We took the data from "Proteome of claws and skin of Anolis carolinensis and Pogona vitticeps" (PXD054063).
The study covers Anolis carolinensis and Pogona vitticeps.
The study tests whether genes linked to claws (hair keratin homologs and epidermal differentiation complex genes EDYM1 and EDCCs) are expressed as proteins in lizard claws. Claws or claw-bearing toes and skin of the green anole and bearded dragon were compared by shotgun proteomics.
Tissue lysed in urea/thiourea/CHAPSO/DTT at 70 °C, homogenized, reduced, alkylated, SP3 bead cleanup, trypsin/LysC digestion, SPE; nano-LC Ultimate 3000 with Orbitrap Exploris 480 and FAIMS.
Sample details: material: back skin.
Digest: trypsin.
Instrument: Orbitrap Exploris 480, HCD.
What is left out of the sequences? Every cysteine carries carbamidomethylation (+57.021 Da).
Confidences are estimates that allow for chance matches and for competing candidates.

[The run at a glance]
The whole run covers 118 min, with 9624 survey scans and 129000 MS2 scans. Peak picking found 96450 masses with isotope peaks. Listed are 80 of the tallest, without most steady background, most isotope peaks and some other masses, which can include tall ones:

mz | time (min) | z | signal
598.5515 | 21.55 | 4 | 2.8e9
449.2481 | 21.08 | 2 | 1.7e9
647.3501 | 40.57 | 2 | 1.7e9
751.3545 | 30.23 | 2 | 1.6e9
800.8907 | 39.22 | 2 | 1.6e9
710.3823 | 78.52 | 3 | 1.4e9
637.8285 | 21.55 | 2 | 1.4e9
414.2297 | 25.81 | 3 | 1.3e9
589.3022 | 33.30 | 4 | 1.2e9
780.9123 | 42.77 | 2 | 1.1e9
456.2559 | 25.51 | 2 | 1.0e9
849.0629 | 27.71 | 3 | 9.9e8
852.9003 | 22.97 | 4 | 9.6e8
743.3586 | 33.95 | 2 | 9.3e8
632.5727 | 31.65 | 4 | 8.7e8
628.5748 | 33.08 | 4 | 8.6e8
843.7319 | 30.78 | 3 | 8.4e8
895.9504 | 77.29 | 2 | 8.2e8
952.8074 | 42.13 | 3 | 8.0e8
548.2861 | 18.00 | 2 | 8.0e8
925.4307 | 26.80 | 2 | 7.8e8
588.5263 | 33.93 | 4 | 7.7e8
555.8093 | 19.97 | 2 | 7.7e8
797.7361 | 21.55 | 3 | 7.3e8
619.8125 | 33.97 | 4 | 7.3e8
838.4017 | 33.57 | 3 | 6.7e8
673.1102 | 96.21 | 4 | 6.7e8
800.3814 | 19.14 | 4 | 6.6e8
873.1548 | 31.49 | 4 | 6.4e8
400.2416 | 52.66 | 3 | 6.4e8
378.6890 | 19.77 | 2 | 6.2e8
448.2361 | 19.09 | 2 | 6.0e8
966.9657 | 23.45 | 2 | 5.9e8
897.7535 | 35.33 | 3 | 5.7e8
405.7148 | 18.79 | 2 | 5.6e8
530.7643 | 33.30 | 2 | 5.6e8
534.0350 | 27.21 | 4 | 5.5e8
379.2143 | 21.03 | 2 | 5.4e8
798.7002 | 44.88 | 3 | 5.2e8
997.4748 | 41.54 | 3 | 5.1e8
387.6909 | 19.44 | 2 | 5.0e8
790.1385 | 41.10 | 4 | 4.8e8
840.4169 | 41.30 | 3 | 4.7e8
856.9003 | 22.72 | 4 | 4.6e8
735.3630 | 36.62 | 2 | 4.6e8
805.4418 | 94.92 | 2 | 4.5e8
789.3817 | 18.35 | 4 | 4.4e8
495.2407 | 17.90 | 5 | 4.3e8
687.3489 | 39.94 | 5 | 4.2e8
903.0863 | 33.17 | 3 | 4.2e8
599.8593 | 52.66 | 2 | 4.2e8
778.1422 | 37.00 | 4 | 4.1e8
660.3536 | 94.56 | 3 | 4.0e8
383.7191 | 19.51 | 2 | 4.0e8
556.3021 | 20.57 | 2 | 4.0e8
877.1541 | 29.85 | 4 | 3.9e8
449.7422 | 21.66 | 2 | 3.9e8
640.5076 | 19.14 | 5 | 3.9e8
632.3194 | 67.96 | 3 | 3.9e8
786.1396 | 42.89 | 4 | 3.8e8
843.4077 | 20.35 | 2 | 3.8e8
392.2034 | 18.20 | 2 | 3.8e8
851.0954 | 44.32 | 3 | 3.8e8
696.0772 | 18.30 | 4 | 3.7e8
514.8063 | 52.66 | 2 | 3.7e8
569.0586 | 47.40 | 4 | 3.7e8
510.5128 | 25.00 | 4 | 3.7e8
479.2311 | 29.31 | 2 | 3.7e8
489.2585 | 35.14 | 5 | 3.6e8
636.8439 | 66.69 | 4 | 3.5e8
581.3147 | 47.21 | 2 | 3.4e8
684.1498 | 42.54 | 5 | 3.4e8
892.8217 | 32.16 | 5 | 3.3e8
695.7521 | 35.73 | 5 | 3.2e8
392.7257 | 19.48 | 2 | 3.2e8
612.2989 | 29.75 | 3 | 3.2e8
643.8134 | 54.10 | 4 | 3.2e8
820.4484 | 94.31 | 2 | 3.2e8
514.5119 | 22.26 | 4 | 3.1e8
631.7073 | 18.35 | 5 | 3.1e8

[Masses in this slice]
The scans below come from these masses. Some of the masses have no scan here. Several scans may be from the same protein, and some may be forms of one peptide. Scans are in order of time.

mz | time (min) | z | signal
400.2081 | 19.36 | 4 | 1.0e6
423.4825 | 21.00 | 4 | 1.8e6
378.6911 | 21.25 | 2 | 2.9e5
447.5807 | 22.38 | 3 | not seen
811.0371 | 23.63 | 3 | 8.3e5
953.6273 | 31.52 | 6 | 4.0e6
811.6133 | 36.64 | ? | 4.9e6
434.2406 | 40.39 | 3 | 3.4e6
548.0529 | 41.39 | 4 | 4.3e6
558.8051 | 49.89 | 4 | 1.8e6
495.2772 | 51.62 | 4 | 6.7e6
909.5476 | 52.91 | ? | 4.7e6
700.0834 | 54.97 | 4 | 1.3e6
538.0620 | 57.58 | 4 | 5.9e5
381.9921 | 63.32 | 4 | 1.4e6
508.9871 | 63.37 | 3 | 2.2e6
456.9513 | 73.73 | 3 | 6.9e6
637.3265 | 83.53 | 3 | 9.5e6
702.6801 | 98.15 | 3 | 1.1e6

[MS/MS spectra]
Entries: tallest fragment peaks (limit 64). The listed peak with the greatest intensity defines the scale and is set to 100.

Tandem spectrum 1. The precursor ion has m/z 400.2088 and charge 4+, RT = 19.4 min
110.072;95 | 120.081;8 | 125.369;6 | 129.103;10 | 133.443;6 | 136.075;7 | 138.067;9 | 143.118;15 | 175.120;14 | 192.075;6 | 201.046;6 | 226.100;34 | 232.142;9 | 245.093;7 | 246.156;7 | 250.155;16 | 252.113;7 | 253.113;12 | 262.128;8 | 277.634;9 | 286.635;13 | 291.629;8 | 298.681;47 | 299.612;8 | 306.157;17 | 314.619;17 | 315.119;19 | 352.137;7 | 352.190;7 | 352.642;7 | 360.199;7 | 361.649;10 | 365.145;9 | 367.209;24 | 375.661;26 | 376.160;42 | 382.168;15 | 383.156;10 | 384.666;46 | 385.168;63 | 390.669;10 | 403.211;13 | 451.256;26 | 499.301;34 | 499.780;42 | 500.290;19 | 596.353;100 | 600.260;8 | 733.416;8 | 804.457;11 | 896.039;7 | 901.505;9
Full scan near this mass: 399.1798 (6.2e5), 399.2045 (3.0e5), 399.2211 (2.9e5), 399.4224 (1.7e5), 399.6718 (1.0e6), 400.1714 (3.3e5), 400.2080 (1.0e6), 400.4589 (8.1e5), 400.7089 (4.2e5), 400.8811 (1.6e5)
ID: KHCSSPPAHPPGVAR (99%)
From: Ankyrin repeat domain-containing protein 2 (ANKRD2, A0A6J0V636)
Marked peaks: [(175.120, "y1"), (246.156, "y2"), (499.301, "y5"), (250.155, "y5^2+"), (596.353, "y6"), (298.681, "y6^2+"), (733.416, "y7"), (367.209, "y7^2+"), (804.457, "y8"), (901.505, "y9"), (451.256, "y9^2+"), (499.780, "y10^2+"), (600.260, "b5"), (291.629, "b5-H2O^2+"), (306.157, "internal PAH"), (403.211, "internal PPAH"), (110.072, "imm H")]

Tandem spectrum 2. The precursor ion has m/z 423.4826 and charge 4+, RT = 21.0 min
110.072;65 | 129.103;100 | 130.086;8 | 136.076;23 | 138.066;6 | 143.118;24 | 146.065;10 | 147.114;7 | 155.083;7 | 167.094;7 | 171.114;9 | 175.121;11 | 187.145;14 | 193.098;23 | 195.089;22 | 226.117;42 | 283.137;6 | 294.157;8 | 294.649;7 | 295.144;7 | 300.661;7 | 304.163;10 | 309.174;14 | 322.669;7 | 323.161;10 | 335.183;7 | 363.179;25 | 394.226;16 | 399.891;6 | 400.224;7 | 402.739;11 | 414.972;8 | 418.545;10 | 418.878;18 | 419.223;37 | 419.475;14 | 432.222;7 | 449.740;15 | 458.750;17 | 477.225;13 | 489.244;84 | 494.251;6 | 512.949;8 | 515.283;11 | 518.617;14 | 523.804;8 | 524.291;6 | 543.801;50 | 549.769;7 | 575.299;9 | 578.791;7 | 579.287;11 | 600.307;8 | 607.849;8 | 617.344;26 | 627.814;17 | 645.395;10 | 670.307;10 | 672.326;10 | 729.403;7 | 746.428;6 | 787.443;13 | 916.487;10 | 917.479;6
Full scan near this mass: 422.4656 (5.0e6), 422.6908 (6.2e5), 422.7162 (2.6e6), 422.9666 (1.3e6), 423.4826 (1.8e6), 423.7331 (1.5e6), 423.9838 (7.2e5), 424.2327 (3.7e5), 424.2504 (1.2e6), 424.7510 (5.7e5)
ID: HGPANKGIEGLKGQER (99%)
From: Ankyrin repeat domain-containing protein 2 (ANKRD2, A0A6J0V636)
Marked peaks: [(175.121, "y1"), (304.163, "y2"), (432.222, "y3"), (489.244, "y4"), (617.344, "y5"), (309.174, "y5^2+"), (787.443, "y7"), (394.226, "y7^2+"), (916.487, "y8"), (458.750, "y8^2+"), (543.801, "y10^2+"), (607.849, "y11^2+"), (518.617, "y15^3+"), (195.089, "b2"), (363.179, "b4"), (477.225, "b5"), (600.307, "y5-NH3"), (300.661, "y5-NH3^2+"), (449.740, "y8-H2O^2+"), (294.157, "b6-H2O^2+"), (294.649, "b6-NH3^2+"), (322.669, "b7-H2O^2+"), (323.161, "b7-NH3^2+"), (167.094, "a2"), (335.183, "a4"), (419.223, "p-NH3^4+"), (143.118, "internal GI-CO"), (155.083, "internal GP"), (171.114, "internal GI"), (110.072, "imm H"), (419.475, "p-NH3^4+ isotope")]

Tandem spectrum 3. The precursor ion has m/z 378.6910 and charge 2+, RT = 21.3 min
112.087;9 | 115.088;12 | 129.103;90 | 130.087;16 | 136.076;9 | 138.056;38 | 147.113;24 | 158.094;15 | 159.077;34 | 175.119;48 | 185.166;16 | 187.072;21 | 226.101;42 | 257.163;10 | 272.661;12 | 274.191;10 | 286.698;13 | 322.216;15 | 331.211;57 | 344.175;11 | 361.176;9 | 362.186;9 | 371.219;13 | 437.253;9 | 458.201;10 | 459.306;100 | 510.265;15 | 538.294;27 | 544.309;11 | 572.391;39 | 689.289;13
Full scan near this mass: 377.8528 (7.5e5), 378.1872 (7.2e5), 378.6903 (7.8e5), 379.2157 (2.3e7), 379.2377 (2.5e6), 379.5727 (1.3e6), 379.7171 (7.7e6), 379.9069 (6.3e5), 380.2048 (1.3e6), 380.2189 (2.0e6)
ID: unknown

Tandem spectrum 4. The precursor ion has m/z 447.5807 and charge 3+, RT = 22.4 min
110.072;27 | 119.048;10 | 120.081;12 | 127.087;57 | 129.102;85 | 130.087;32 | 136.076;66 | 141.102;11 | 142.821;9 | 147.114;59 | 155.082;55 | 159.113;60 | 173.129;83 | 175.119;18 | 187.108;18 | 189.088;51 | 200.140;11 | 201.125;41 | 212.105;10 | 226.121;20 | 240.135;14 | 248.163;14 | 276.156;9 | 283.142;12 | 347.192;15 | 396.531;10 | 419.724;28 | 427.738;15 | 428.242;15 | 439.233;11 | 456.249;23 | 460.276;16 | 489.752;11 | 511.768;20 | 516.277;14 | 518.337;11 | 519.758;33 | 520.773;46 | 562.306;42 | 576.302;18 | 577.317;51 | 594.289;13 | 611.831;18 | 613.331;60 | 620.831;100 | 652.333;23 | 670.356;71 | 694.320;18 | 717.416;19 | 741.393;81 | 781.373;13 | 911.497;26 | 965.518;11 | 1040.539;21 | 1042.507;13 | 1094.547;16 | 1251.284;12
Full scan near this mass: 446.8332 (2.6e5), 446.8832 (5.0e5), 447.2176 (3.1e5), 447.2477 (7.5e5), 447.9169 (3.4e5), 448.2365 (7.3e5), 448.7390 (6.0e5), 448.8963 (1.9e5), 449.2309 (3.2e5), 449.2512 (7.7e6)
ID: VSLEGHKEIAEK via the M+1 peak (99%)
From: Ankyrin repeat domain-containing protein 2 (ANKRD2, A0A6J0V636)
Marked peaks: [(147.114, "y1"), (276.156, "y2"), (347.192, "y3"), (460.276, "y4"), (717.416, "y6"), (427.738, "y7^2+"), (911.497, "y8"), (456.249, "y8^2+"), (1040.539, "y9"), (520.773, "y9^2+"), (577.317, "y10^2+"), (620.831, "y11^2+"), (187.108, "b2"), (129.102, "y1-H2O"), (130.087, "y1-NH3"), (511.768, "y9-H2O^2+"), (611.831, "y11-H2O^2+"), (159.113, "a2"), (110.072, "imm H"), (428.242, "y7^2+ isotope")]

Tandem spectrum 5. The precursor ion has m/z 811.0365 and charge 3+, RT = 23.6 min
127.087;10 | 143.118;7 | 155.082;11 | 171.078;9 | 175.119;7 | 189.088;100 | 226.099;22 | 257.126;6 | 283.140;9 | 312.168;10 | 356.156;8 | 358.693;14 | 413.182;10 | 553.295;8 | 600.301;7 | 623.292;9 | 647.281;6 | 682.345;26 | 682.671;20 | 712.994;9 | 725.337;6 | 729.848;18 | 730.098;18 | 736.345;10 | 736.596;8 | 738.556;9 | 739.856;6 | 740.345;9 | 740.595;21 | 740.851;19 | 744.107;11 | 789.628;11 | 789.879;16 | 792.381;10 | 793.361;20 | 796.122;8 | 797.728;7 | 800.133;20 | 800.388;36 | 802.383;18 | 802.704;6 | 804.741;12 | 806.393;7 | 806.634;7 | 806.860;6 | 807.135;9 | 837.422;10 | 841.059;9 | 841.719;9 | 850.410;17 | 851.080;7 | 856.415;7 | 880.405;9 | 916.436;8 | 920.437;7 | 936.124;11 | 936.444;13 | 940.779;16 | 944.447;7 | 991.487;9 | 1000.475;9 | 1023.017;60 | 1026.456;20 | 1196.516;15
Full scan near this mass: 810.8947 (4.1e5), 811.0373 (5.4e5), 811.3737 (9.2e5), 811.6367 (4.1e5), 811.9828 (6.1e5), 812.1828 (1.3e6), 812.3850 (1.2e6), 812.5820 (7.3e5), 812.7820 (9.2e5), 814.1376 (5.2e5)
ID: no reliable match

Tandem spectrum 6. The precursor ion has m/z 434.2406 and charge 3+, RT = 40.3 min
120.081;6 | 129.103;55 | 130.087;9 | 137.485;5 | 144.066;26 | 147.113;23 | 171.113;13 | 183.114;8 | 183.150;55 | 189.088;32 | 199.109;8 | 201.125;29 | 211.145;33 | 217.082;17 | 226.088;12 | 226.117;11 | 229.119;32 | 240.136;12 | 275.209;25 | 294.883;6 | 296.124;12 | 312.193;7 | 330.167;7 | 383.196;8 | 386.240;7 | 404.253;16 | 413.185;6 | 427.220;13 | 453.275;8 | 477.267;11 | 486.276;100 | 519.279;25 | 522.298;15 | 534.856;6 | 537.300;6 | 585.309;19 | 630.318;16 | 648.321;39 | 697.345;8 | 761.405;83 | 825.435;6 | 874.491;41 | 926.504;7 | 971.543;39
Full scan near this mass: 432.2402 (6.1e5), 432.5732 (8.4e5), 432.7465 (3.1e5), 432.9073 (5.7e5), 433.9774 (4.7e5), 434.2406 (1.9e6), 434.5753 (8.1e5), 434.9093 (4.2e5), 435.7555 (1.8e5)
ID: IDTPLLEDEKK (99%)
From: Ankyrin repeat domain-containing protein 2 (ANKRD2, A0A6J0V636)
Marked peaks: [(147.113, "y1"), (275.209, "y2"), (404.253, "y3"), (519.279, "y4"), (648.321, "y5"), (761.405, "y6"), (874.491, "y7"), (971.543, "y8"), (486.276, "y8^2+"), (229.119, "b2"), (330.167, "b3"), (427.220, "b4"), (129.103, "y1-H2O"), (130.087, "y1-NH3"), (386.240, "y3-H2O"), (630.318, "y5-H2O"), (477.267, "y8-H2O^2+"), (585.309, "y10-H2O^2+"), (522.298, "b5-H2O"), (201.125, "a2"), (171.113, "internal TP-CO"), (183.150, "internal PL-CO"), (189.088, "internal DT-CO"), (199.109, "internal TP"), (211.145, "internal PL"), (217.082, "internal DT"), (312.193, "internal TPL"), (453.275, "internal PLLE"), (697.345, "internal PLLEDE")]

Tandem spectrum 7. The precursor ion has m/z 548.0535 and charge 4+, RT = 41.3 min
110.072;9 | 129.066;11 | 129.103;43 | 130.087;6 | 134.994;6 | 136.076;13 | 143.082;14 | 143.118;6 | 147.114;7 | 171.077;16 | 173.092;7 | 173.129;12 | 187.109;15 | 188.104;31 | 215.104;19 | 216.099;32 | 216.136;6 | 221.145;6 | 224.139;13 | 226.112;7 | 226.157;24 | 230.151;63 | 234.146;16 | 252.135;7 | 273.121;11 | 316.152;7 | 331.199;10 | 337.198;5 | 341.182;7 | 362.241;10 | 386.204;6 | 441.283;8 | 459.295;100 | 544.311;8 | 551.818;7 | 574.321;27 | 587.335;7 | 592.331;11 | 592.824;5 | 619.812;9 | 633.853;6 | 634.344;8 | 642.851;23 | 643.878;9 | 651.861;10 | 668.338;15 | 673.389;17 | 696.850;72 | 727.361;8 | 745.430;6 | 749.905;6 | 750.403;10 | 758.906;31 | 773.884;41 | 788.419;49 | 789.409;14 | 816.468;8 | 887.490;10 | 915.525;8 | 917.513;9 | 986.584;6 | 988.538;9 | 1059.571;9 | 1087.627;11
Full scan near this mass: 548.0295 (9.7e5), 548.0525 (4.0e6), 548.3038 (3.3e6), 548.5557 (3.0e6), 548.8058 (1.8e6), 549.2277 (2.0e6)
ID: NTGIKKPDYLATVDVDPKSK (99%)
From: Methanethiol oxidase (LOC110081523, A0A6J0TZM2)
Marked peaks: [(147.114, "y1"), (234.146, "y2"), (362.241, "y3"), (459.295, "y4"), (230.151, "y4^2+"), (574.321, "y5"), (673.389, "y6"), (337.198, "y6^2+"), (788.419, "y7"), (887.490, "y8"), (988.538, "y9"), (1059.571, "y10"), (216.099, "b2"), (273.121, "b3"), (386.204, "b4"), (651.861, "b12^2+"), (758.906, "b14^2+"), (129.103, "y1-H2O"), (130.087, "y1-NH3"), (216.136, "y2-H2O"), (441.283, "y4-H2O"), (221.145, "y4-H2O^2+"), (592.331, "b11-H2O^2+"), (592.824, "b11-NH3^2+"), (642.851, "b12-H2O^2+"), (749.905, "b14-H2O^2+"), (750.403, "b14-NH3^2+"), (188.104, "a2"), (173.092, "internal AT"), (187.109, "internal VD-CO"), (215.104, "internal VD"), (226.157, "internal KP"), (316.152, "internal TVD"), (341.182, "internal KPD"), (136.076, "imm Y")]

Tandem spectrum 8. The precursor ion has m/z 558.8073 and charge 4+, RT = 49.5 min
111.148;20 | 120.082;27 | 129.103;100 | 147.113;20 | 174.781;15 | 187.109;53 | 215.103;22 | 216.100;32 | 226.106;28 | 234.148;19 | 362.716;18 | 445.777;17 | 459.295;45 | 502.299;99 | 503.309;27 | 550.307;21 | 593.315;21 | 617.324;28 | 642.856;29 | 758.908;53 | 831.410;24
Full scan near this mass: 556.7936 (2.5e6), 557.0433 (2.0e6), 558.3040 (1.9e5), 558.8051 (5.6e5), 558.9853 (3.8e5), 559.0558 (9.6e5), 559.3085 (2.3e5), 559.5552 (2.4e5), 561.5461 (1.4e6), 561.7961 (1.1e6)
ID: NTGIKKPDYLATVDVDPK[Carbamyl]SK (40%)
From: Methanethiol oxidase (LOC110081523, A0A6J0TZM2), if the peptide is right
Marked peaks: [(147.113, "y1"), (234.148, "y2"), (502.299, "y4"), (617.324, "y5"), (831.410, "y7"), (216.100, "b2"), (758.908, "b14^2+"), (129.103, "y1-H2O"), (642.856, "b12-H2O^2+"), (187.109, "internal VD-CO"), (215.103, "internal VD")]

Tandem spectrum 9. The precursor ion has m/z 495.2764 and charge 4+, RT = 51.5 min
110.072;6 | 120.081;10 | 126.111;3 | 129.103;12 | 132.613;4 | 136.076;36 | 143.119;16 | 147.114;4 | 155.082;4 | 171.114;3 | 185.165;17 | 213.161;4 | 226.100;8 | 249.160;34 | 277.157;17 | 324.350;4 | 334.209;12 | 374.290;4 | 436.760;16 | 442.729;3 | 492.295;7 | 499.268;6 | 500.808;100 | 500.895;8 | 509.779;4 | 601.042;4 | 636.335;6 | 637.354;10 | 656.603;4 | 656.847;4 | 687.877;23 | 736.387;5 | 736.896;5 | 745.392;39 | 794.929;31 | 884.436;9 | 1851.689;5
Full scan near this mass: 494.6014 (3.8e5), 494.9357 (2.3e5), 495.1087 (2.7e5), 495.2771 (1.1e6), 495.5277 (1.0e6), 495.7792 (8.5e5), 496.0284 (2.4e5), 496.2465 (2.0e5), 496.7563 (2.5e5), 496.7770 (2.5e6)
ID: IYIVDTGTDPRAPRLYK (90%)
From: Methanethiol oxidase (LOC110081523, A0A6J0TZM2)
Marked peaks: [(147.114, "y1"), (500.808, "y8^2+"), (334.209, "y8^3+"), (637.354, "y11^2+"), (687.877, "y12^2+"), (745.392, "y13^2+"), (794.929, "y14^2+"), (277.157, "b2"), (129.103, "y1-H2O"), (492.295, "y8-NH3^2+"), (736.387, "y13-H2O^2+"), (249.160, "a2"), (185.165, "internal IV-CO"), (213.161, "internal IV"), (136.076, "imm Y")]

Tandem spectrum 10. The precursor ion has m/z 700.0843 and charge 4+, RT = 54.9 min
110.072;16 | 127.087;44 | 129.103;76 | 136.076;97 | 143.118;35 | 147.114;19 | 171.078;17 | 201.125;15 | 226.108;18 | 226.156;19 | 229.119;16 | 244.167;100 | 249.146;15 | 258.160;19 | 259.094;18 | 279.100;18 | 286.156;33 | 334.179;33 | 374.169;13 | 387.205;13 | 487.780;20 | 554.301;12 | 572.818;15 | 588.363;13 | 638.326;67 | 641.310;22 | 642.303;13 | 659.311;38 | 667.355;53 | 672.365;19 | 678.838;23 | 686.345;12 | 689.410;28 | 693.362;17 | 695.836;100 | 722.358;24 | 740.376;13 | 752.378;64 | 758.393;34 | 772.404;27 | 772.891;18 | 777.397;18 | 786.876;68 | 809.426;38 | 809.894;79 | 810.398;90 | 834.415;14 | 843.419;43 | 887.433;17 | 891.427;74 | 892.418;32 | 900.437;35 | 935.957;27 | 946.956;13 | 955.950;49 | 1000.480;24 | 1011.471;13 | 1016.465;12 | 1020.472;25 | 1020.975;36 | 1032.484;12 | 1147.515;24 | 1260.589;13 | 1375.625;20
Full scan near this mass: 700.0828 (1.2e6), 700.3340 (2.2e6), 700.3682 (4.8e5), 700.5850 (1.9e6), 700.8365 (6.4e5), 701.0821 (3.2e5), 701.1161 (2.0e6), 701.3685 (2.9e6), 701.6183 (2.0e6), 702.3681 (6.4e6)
ID: VWTSGQVEEYDLDADDSRVEMKPK (99%)
From: Aquaporin-1 isoform X1 (AQP1, A0A6J0V907)
Marked peaks: [(147.114, "y1"), (244.167, "y2"), (487.780, "y8^2+"), (638.326, "y11^2+"), (695.836, "y12^2+"), (752.378, "y13^2+"), (809.894, "y14^2+"), (891.427, "y15^2+"), (955.950, "y16^2+"), (1020.472, "y17^2+"), (286.156, "b2"), (387.205, "b3"), (659.311, "b6"), (758.393, "b7"), (887.433, "b8"), (1016.465, "b9"), (129.103, "y1-H2O"), (226.156, "y2-H2O"), (1011.471, "y17-H2O^2+"), (641.310, "b6-H2O"), (740.376, "b7-H2O"), (258.160, "a2"), (201.125, "internal VE-CO"), (229.119, "internal VE"), (259.094, "internal EE"), (279.100, "internal YD"), (374.169, "internal TSGQ"), (136.076, "imm Y"), (810.398, "y14^2+ isotope"), (1020.975, "y17^2+ isotope")]

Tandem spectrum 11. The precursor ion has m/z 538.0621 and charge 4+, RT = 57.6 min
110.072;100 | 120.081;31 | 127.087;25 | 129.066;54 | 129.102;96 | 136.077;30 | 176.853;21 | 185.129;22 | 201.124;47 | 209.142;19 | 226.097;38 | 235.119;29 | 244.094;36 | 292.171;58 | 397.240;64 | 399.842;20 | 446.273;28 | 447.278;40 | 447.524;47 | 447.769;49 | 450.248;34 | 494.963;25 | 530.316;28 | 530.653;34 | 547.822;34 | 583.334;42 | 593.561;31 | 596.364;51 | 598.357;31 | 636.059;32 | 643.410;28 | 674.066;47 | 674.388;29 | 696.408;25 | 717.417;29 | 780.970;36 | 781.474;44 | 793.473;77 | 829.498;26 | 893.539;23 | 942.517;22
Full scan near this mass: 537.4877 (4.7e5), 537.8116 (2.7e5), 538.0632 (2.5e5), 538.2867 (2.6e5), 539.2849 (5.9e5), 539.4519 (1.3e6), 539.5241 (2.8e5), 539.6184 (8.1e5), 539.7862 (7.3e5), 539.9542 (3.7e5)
ID: GADLNVKDKLLSTPLHVATR via the M+1 peak (90%)
From: Ankyrin repeat domain-containing protein 2 (ANKRD2, A0A6J0V636)
Marked peaks: [(446.273, "y4"), (583.334, "y5"), (292.171, "y5^2+"), (793.473, "y7"), (397.240, "y7^2+"), (447.769, "y8^2+"), (547.822, "y10^2+"), (674.066, "y18^3+"), (129.066, "b2"), (244.094, "b3"), (717.417, "y13-NH3^2+"), (780.970, "y14-H2O^2+"), (201.124, "internal LS"), (447.278, "internal PLHV"), (110.072, "imm H"), (781.474, "y14-H2O^2+ isotope")]

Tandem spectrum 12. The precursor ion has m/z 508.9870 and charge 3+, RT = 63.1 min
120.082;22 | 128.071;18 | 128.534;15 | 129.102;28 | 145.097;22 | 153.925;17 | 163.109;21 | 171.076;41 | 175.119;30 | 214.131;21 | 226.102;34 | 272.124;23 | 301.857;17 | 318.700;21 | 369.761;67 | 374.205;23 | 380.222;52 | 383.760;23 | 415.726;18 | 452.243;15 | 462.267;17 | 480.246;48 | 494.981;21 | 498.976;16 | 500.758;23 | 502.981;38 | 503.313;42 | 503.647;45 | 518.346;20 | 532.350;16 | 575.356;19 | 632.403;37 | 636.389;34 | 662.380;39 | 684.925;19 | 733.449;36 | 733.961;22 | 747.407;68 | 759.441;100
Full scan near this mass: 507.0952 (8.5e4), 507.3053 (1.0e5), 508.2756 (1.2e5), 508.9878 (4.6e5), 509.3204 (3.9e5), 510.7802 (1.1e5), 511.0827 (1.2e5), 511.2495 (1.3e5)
ID: RNRLILPSLISSR (99%)
From: Methanethiol oxidase (LOC110081523, A0A6J0TZM2)
Marked peaks: [(175.119, "y1"), (462.267, "y4"), (575.356, "y5"), (662.380, "y6"), (759.441, "y7"), (380.222, "y7^2+"), (684.925, "y12^2+"), (214.131, "b3^2+"), (383.760, "b6^2+"), (532.350, "b9^2+"), (632.403, "b11^2+"), (636.389, "b5-NH3"), (318.700, "b5-NH3^2+"), (502.981, "p-H2O^3+"), (503.313, "p-NH3^3+"), (503.647, "p-NH3^3+ isotope")]

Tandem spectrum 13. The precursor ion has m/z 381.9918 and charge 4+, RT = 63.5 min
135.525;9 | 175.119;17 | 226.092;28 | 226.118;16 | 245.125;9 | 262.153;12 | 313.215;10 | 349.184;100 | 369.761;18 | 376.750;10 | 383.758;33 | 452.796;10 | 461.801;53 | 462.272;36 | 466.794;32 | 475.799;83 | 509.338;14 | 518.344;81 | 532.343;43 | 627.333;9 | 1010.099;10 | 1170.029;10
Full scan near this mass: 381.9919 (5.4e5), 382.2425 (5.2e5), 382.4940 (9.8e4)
Same neutral mass as scan 12, in a different charge state and at about the same time. Shared peaks include that scan's b6^2+, b9^2+, y1 and y4.
ID: RNRLILPSLISSR (99%)
From: Methanethiol oxidase (LOC110081523, A0A6J0TZM2)
Marked peaks: [(175.119, "y1"), (262.153, "y2"), (349.184, "y3"), (462.272, "y4"), (383.758, "b6^2+"), (475.799, "b8^2+"), (532.343, "b9^2+"), (245.125, "y2-NH3"), (466.794, "b8-H2O^2+")]

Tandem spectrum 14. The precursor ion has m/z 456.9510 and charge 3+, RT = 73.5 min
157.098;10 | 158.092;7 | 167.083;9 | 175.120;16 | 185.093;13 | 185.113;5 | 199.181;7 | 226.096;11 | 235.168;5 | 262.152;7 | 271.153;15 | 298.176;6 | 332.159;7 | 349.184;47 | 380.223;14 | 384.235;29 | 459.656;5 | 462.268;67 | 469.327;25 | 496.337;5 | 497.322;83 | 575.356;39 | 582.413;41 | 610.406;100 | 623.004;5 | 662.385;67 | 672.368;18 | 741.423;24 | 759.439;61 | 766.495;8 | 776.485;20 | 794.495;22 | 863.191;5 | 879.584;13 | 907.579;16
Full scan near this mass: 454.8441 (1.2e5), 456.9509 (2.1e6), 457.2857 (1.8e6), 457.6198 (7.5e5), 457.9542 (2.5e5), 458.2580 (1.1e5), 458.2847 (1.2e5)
Against scan 13, this peptide measures about 156.11 Da lighter. The peaks in common include scan 13's y1, y2, y3 and y4.
ID: NRLILPSLISSR (99%)
From: Methanethiol oxidase (LOC110081523, A0A6J0TZM2)
Marked peaks: [(175.120, "y1"), (262.152, "y2"), (349.184, "y3"), (462.268, "y4"), (575.356, "y5"), (662.385, "y6"), (759.439, "y7"), (380.223, "y7^2+"), (271.153, "b2"), (384.235, "b3"), (497.322, "b4"), (610.406, "b5"), (794.495, "b7"), (907.579, "b8"), (158.092, "y1-NH3"), (332.159, "y3-NH3"), (741.423, "y7-H2O"), (776.485, "b7-H2O"), (469.327, "a4"), (582.413, "a5"), (766.495, "a7"), (879.584, "a8"), (157.098, "internal PS-CO"), (167.083, "internal PS-H2O"), (185.093, "internal PS"), (298.176, "internal LPS")]

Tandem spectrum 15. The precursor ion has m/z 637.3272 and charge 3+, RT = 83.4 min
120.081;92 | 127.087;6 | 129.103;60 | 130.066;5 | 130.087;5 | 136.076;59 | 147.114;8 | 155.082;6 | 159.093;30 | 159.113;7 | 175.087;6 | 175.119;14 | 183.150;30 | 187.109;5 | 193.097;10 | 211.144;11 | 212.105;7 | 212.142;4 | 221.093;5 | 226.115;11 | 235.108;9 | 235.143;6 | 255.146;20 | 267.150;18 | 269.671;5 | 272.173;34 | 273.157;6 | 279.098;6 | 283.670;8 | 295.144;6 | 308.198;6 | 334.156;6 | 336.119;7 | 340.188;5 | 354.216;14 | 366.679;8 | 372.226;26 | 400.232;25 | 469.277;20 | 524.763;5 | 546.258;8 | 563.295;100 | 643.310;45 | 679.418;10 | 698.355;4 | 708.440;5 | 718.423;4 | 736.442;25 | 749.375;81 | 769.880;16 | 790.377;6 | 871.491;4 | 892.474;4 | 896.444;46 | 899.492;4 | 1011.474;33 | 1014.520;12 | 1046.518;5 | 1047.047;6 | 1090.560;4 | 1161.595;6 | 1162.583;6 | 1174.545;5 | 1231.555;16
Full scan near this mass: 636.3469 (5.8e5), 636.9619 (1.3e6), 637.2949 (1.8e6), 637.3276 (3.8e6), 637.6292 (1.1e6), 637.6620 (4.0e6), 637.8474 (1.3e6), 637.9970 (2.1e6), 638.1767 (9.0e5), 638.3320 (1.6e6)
ID: GSKVPPLGYDFWYQPR (99%)
From: Methanethiol oxidase (LOC110081523, A0A6J0TZM2)
Marked peaks: [(175.119, "y1"), (272.173, "y2"), (400.232, "y3"), (563.295, "y4"), (749.375, "y5"), (896.444, "y6"), (1011.474, "y7"), (1174.545, "y8"), (1231.555, "y9"), (769.880, "y12^2+"), (273.157, "b3"), (372.226, "b4"), (469.277, "b5"), (235.143, "b5^2+"), (283.670, "b6^2+"), (679.418, "b7"), (736.442, "b8"), (899.492, "b9"), (1014.520, "b10"), (1161.595, "b11"), (366.679, "y5-NH3^2+"), (255.146, "b3-H2O"), (354.216, "b4-H2O"), (718.423, "b8-H2O"), (708.440, "a8"), (183.150, "internal PL-CO"), (193.097, "internal GY-CO"), (211.144, "internal PL"), (221.093, "internal GY"), (279.098, "internal YD"), (308.198, "internal PPL"), (334.156, "internal FW"), (336.119, "internal GYD"), (546.258, "internal PLGYD"), (643.310, "internal PPLGYD"), (120.081, "imm F"), (136.076, "imm Y"), (159.093, "imm W")]

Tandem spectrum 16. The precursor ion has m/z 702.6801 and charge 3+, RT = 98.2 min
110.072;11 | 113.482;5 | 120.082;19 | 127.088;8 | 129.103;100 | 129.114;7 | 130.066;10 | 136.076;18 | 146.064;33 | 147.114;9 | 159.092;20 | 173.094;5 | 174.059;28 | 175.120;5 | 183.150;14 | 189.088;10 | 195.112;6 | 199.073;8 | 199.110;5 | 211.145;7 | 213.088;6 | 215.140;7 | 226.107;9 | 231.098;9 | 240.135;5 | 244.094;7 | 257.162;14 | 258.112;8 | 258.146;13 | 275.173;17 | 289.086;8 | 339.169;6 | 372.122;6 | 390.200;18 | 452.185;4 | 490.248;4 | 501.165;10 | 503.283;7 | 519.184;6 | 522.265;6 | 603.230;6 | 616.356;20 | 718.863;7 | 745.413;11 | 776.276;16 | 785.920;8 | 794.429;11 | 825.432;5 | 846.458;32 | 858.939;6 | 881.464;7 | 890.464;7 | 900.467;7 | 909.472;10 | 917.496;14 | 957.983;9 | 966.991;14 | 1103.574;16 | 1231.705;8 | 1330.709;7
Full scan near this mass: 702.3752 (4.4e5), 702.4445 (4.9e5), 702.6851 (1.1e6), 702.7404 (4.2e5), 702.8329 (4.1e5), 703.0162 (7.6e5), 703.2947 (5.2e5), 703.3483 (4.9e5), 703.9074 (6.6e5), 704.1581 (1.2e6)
ID: [Acetyl]-MDTEQEVKWATELIDQK (99%)
From: Ankyrin repeat domain-containing protein 2 (ANKRD2, A0A6J0V636)
Marked peaks: [(147.114, "y1"), (275.173, "y2"), (390.200, "y3"), (503.283, "y4"), (745.413, "y6"), (846.458, "y7"), (917.496, "y8"), (1103.574, "y9"), (794.429, "y13^2+"), (858.939, "y14^2+"), (909.472, "y15^2+"), (966.991, "y16^2+"), (174.059, "b1"), (289.086, "b2"), (519.184, "b4"), (776.276, "b6"), (129.103, "y1-H2O"), (257.162, "y2-H2O"), (258.146, "y2-NH3"), (900.467, "y8-NH3"), (785.920, "y13-NH3^2+"), (957.983, "y16-H2O^2+"), (372.122, "b3-H2O"), (501.165, "b4-H2O"), (146.064, "a1"), (173.094, "internal AT"), (213.088, "internal TE-H2O"), (231.098, "internal TE"), (244.094, "internal DQ"), (159.092, "imm W")]

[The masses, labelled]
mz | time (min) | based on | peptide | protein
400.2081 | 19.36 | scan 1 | KHCSSPPAHPPGVAR | ANKRD2
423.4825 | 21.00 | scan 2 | HGPANKGIEGLKGQER | ANKRD2
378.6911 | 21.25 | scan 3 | not assigned | -
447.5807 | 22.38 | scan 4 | VSLEGHKEIAEK via the M+1 peak | ANKRD2
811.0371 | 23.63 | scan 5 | not assigned | -
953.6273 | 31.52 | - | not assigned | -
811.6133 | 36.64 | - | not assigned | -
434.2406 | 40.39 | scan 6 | IDTPLLEDEKK | ANKRD2
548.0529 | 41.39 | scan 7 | NTGIKKPDYLATVDVDPKSK | Methanethiol oxidase (A0A6J0TZM2)
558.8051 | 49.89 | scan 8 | NTGIKKPDYLATVDVDPK[Carbamyl]SK (only a guess) | Methanethiol oxidase (A0A6J0TZM2), if the peptide is right
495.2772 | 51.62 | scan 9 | IYIVDTGTDPRAPRLYK | Methanethiol oxidase (A0A6J0TZM2)
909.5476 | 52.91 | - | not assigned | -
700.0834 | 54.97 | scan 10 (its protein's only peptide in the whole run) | VWTSGQVEEYDLDADDSRVEMKPK | AQP1 (rests on one peptide)
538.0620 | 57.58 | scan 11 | GADLNVKDKLLSTPLHVATR via the M+1 peak | ANKRD2
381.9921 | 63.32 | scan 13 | RNRLILPSLISSR | Methanethiol oxidase (A0A6J0TZM2)
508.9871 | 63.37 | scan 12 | RNRLILPSLISSR | Methanethiol oxidase (A0A6J0TZM2)
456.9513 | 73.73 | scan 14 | NRLILPSLISSR | Methanethiol oxidase (A0A6J0TZM2)
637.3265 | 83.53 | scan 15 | GSKVPPLGYDFWYQPR | Methanethiol oxidase (A0A6J0TZM2)
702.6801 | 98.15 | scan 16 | [Acetyl]-MDTEQEVKWATELIDQK | ANKRD2

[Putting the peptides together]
- Scans 1, 2, 4, 6, 11 and 16: 6 peptides of Ankyrin repeat domain-containing protein 2 (ANKRD2, A0A6J0V636). These scans cover residues 1-17, 26-67, 156-167 and 205-224 of its 311 residues.
- Scans 7, 9, 12, 13, 14 and 15: 5 peptides of Methanethiol oxidase (LOC110081523, A0A6J0TZM2). These scans cover residues 34-53, 90-119 and 179-194 of its 471 residues. Scan 8 may belong here too.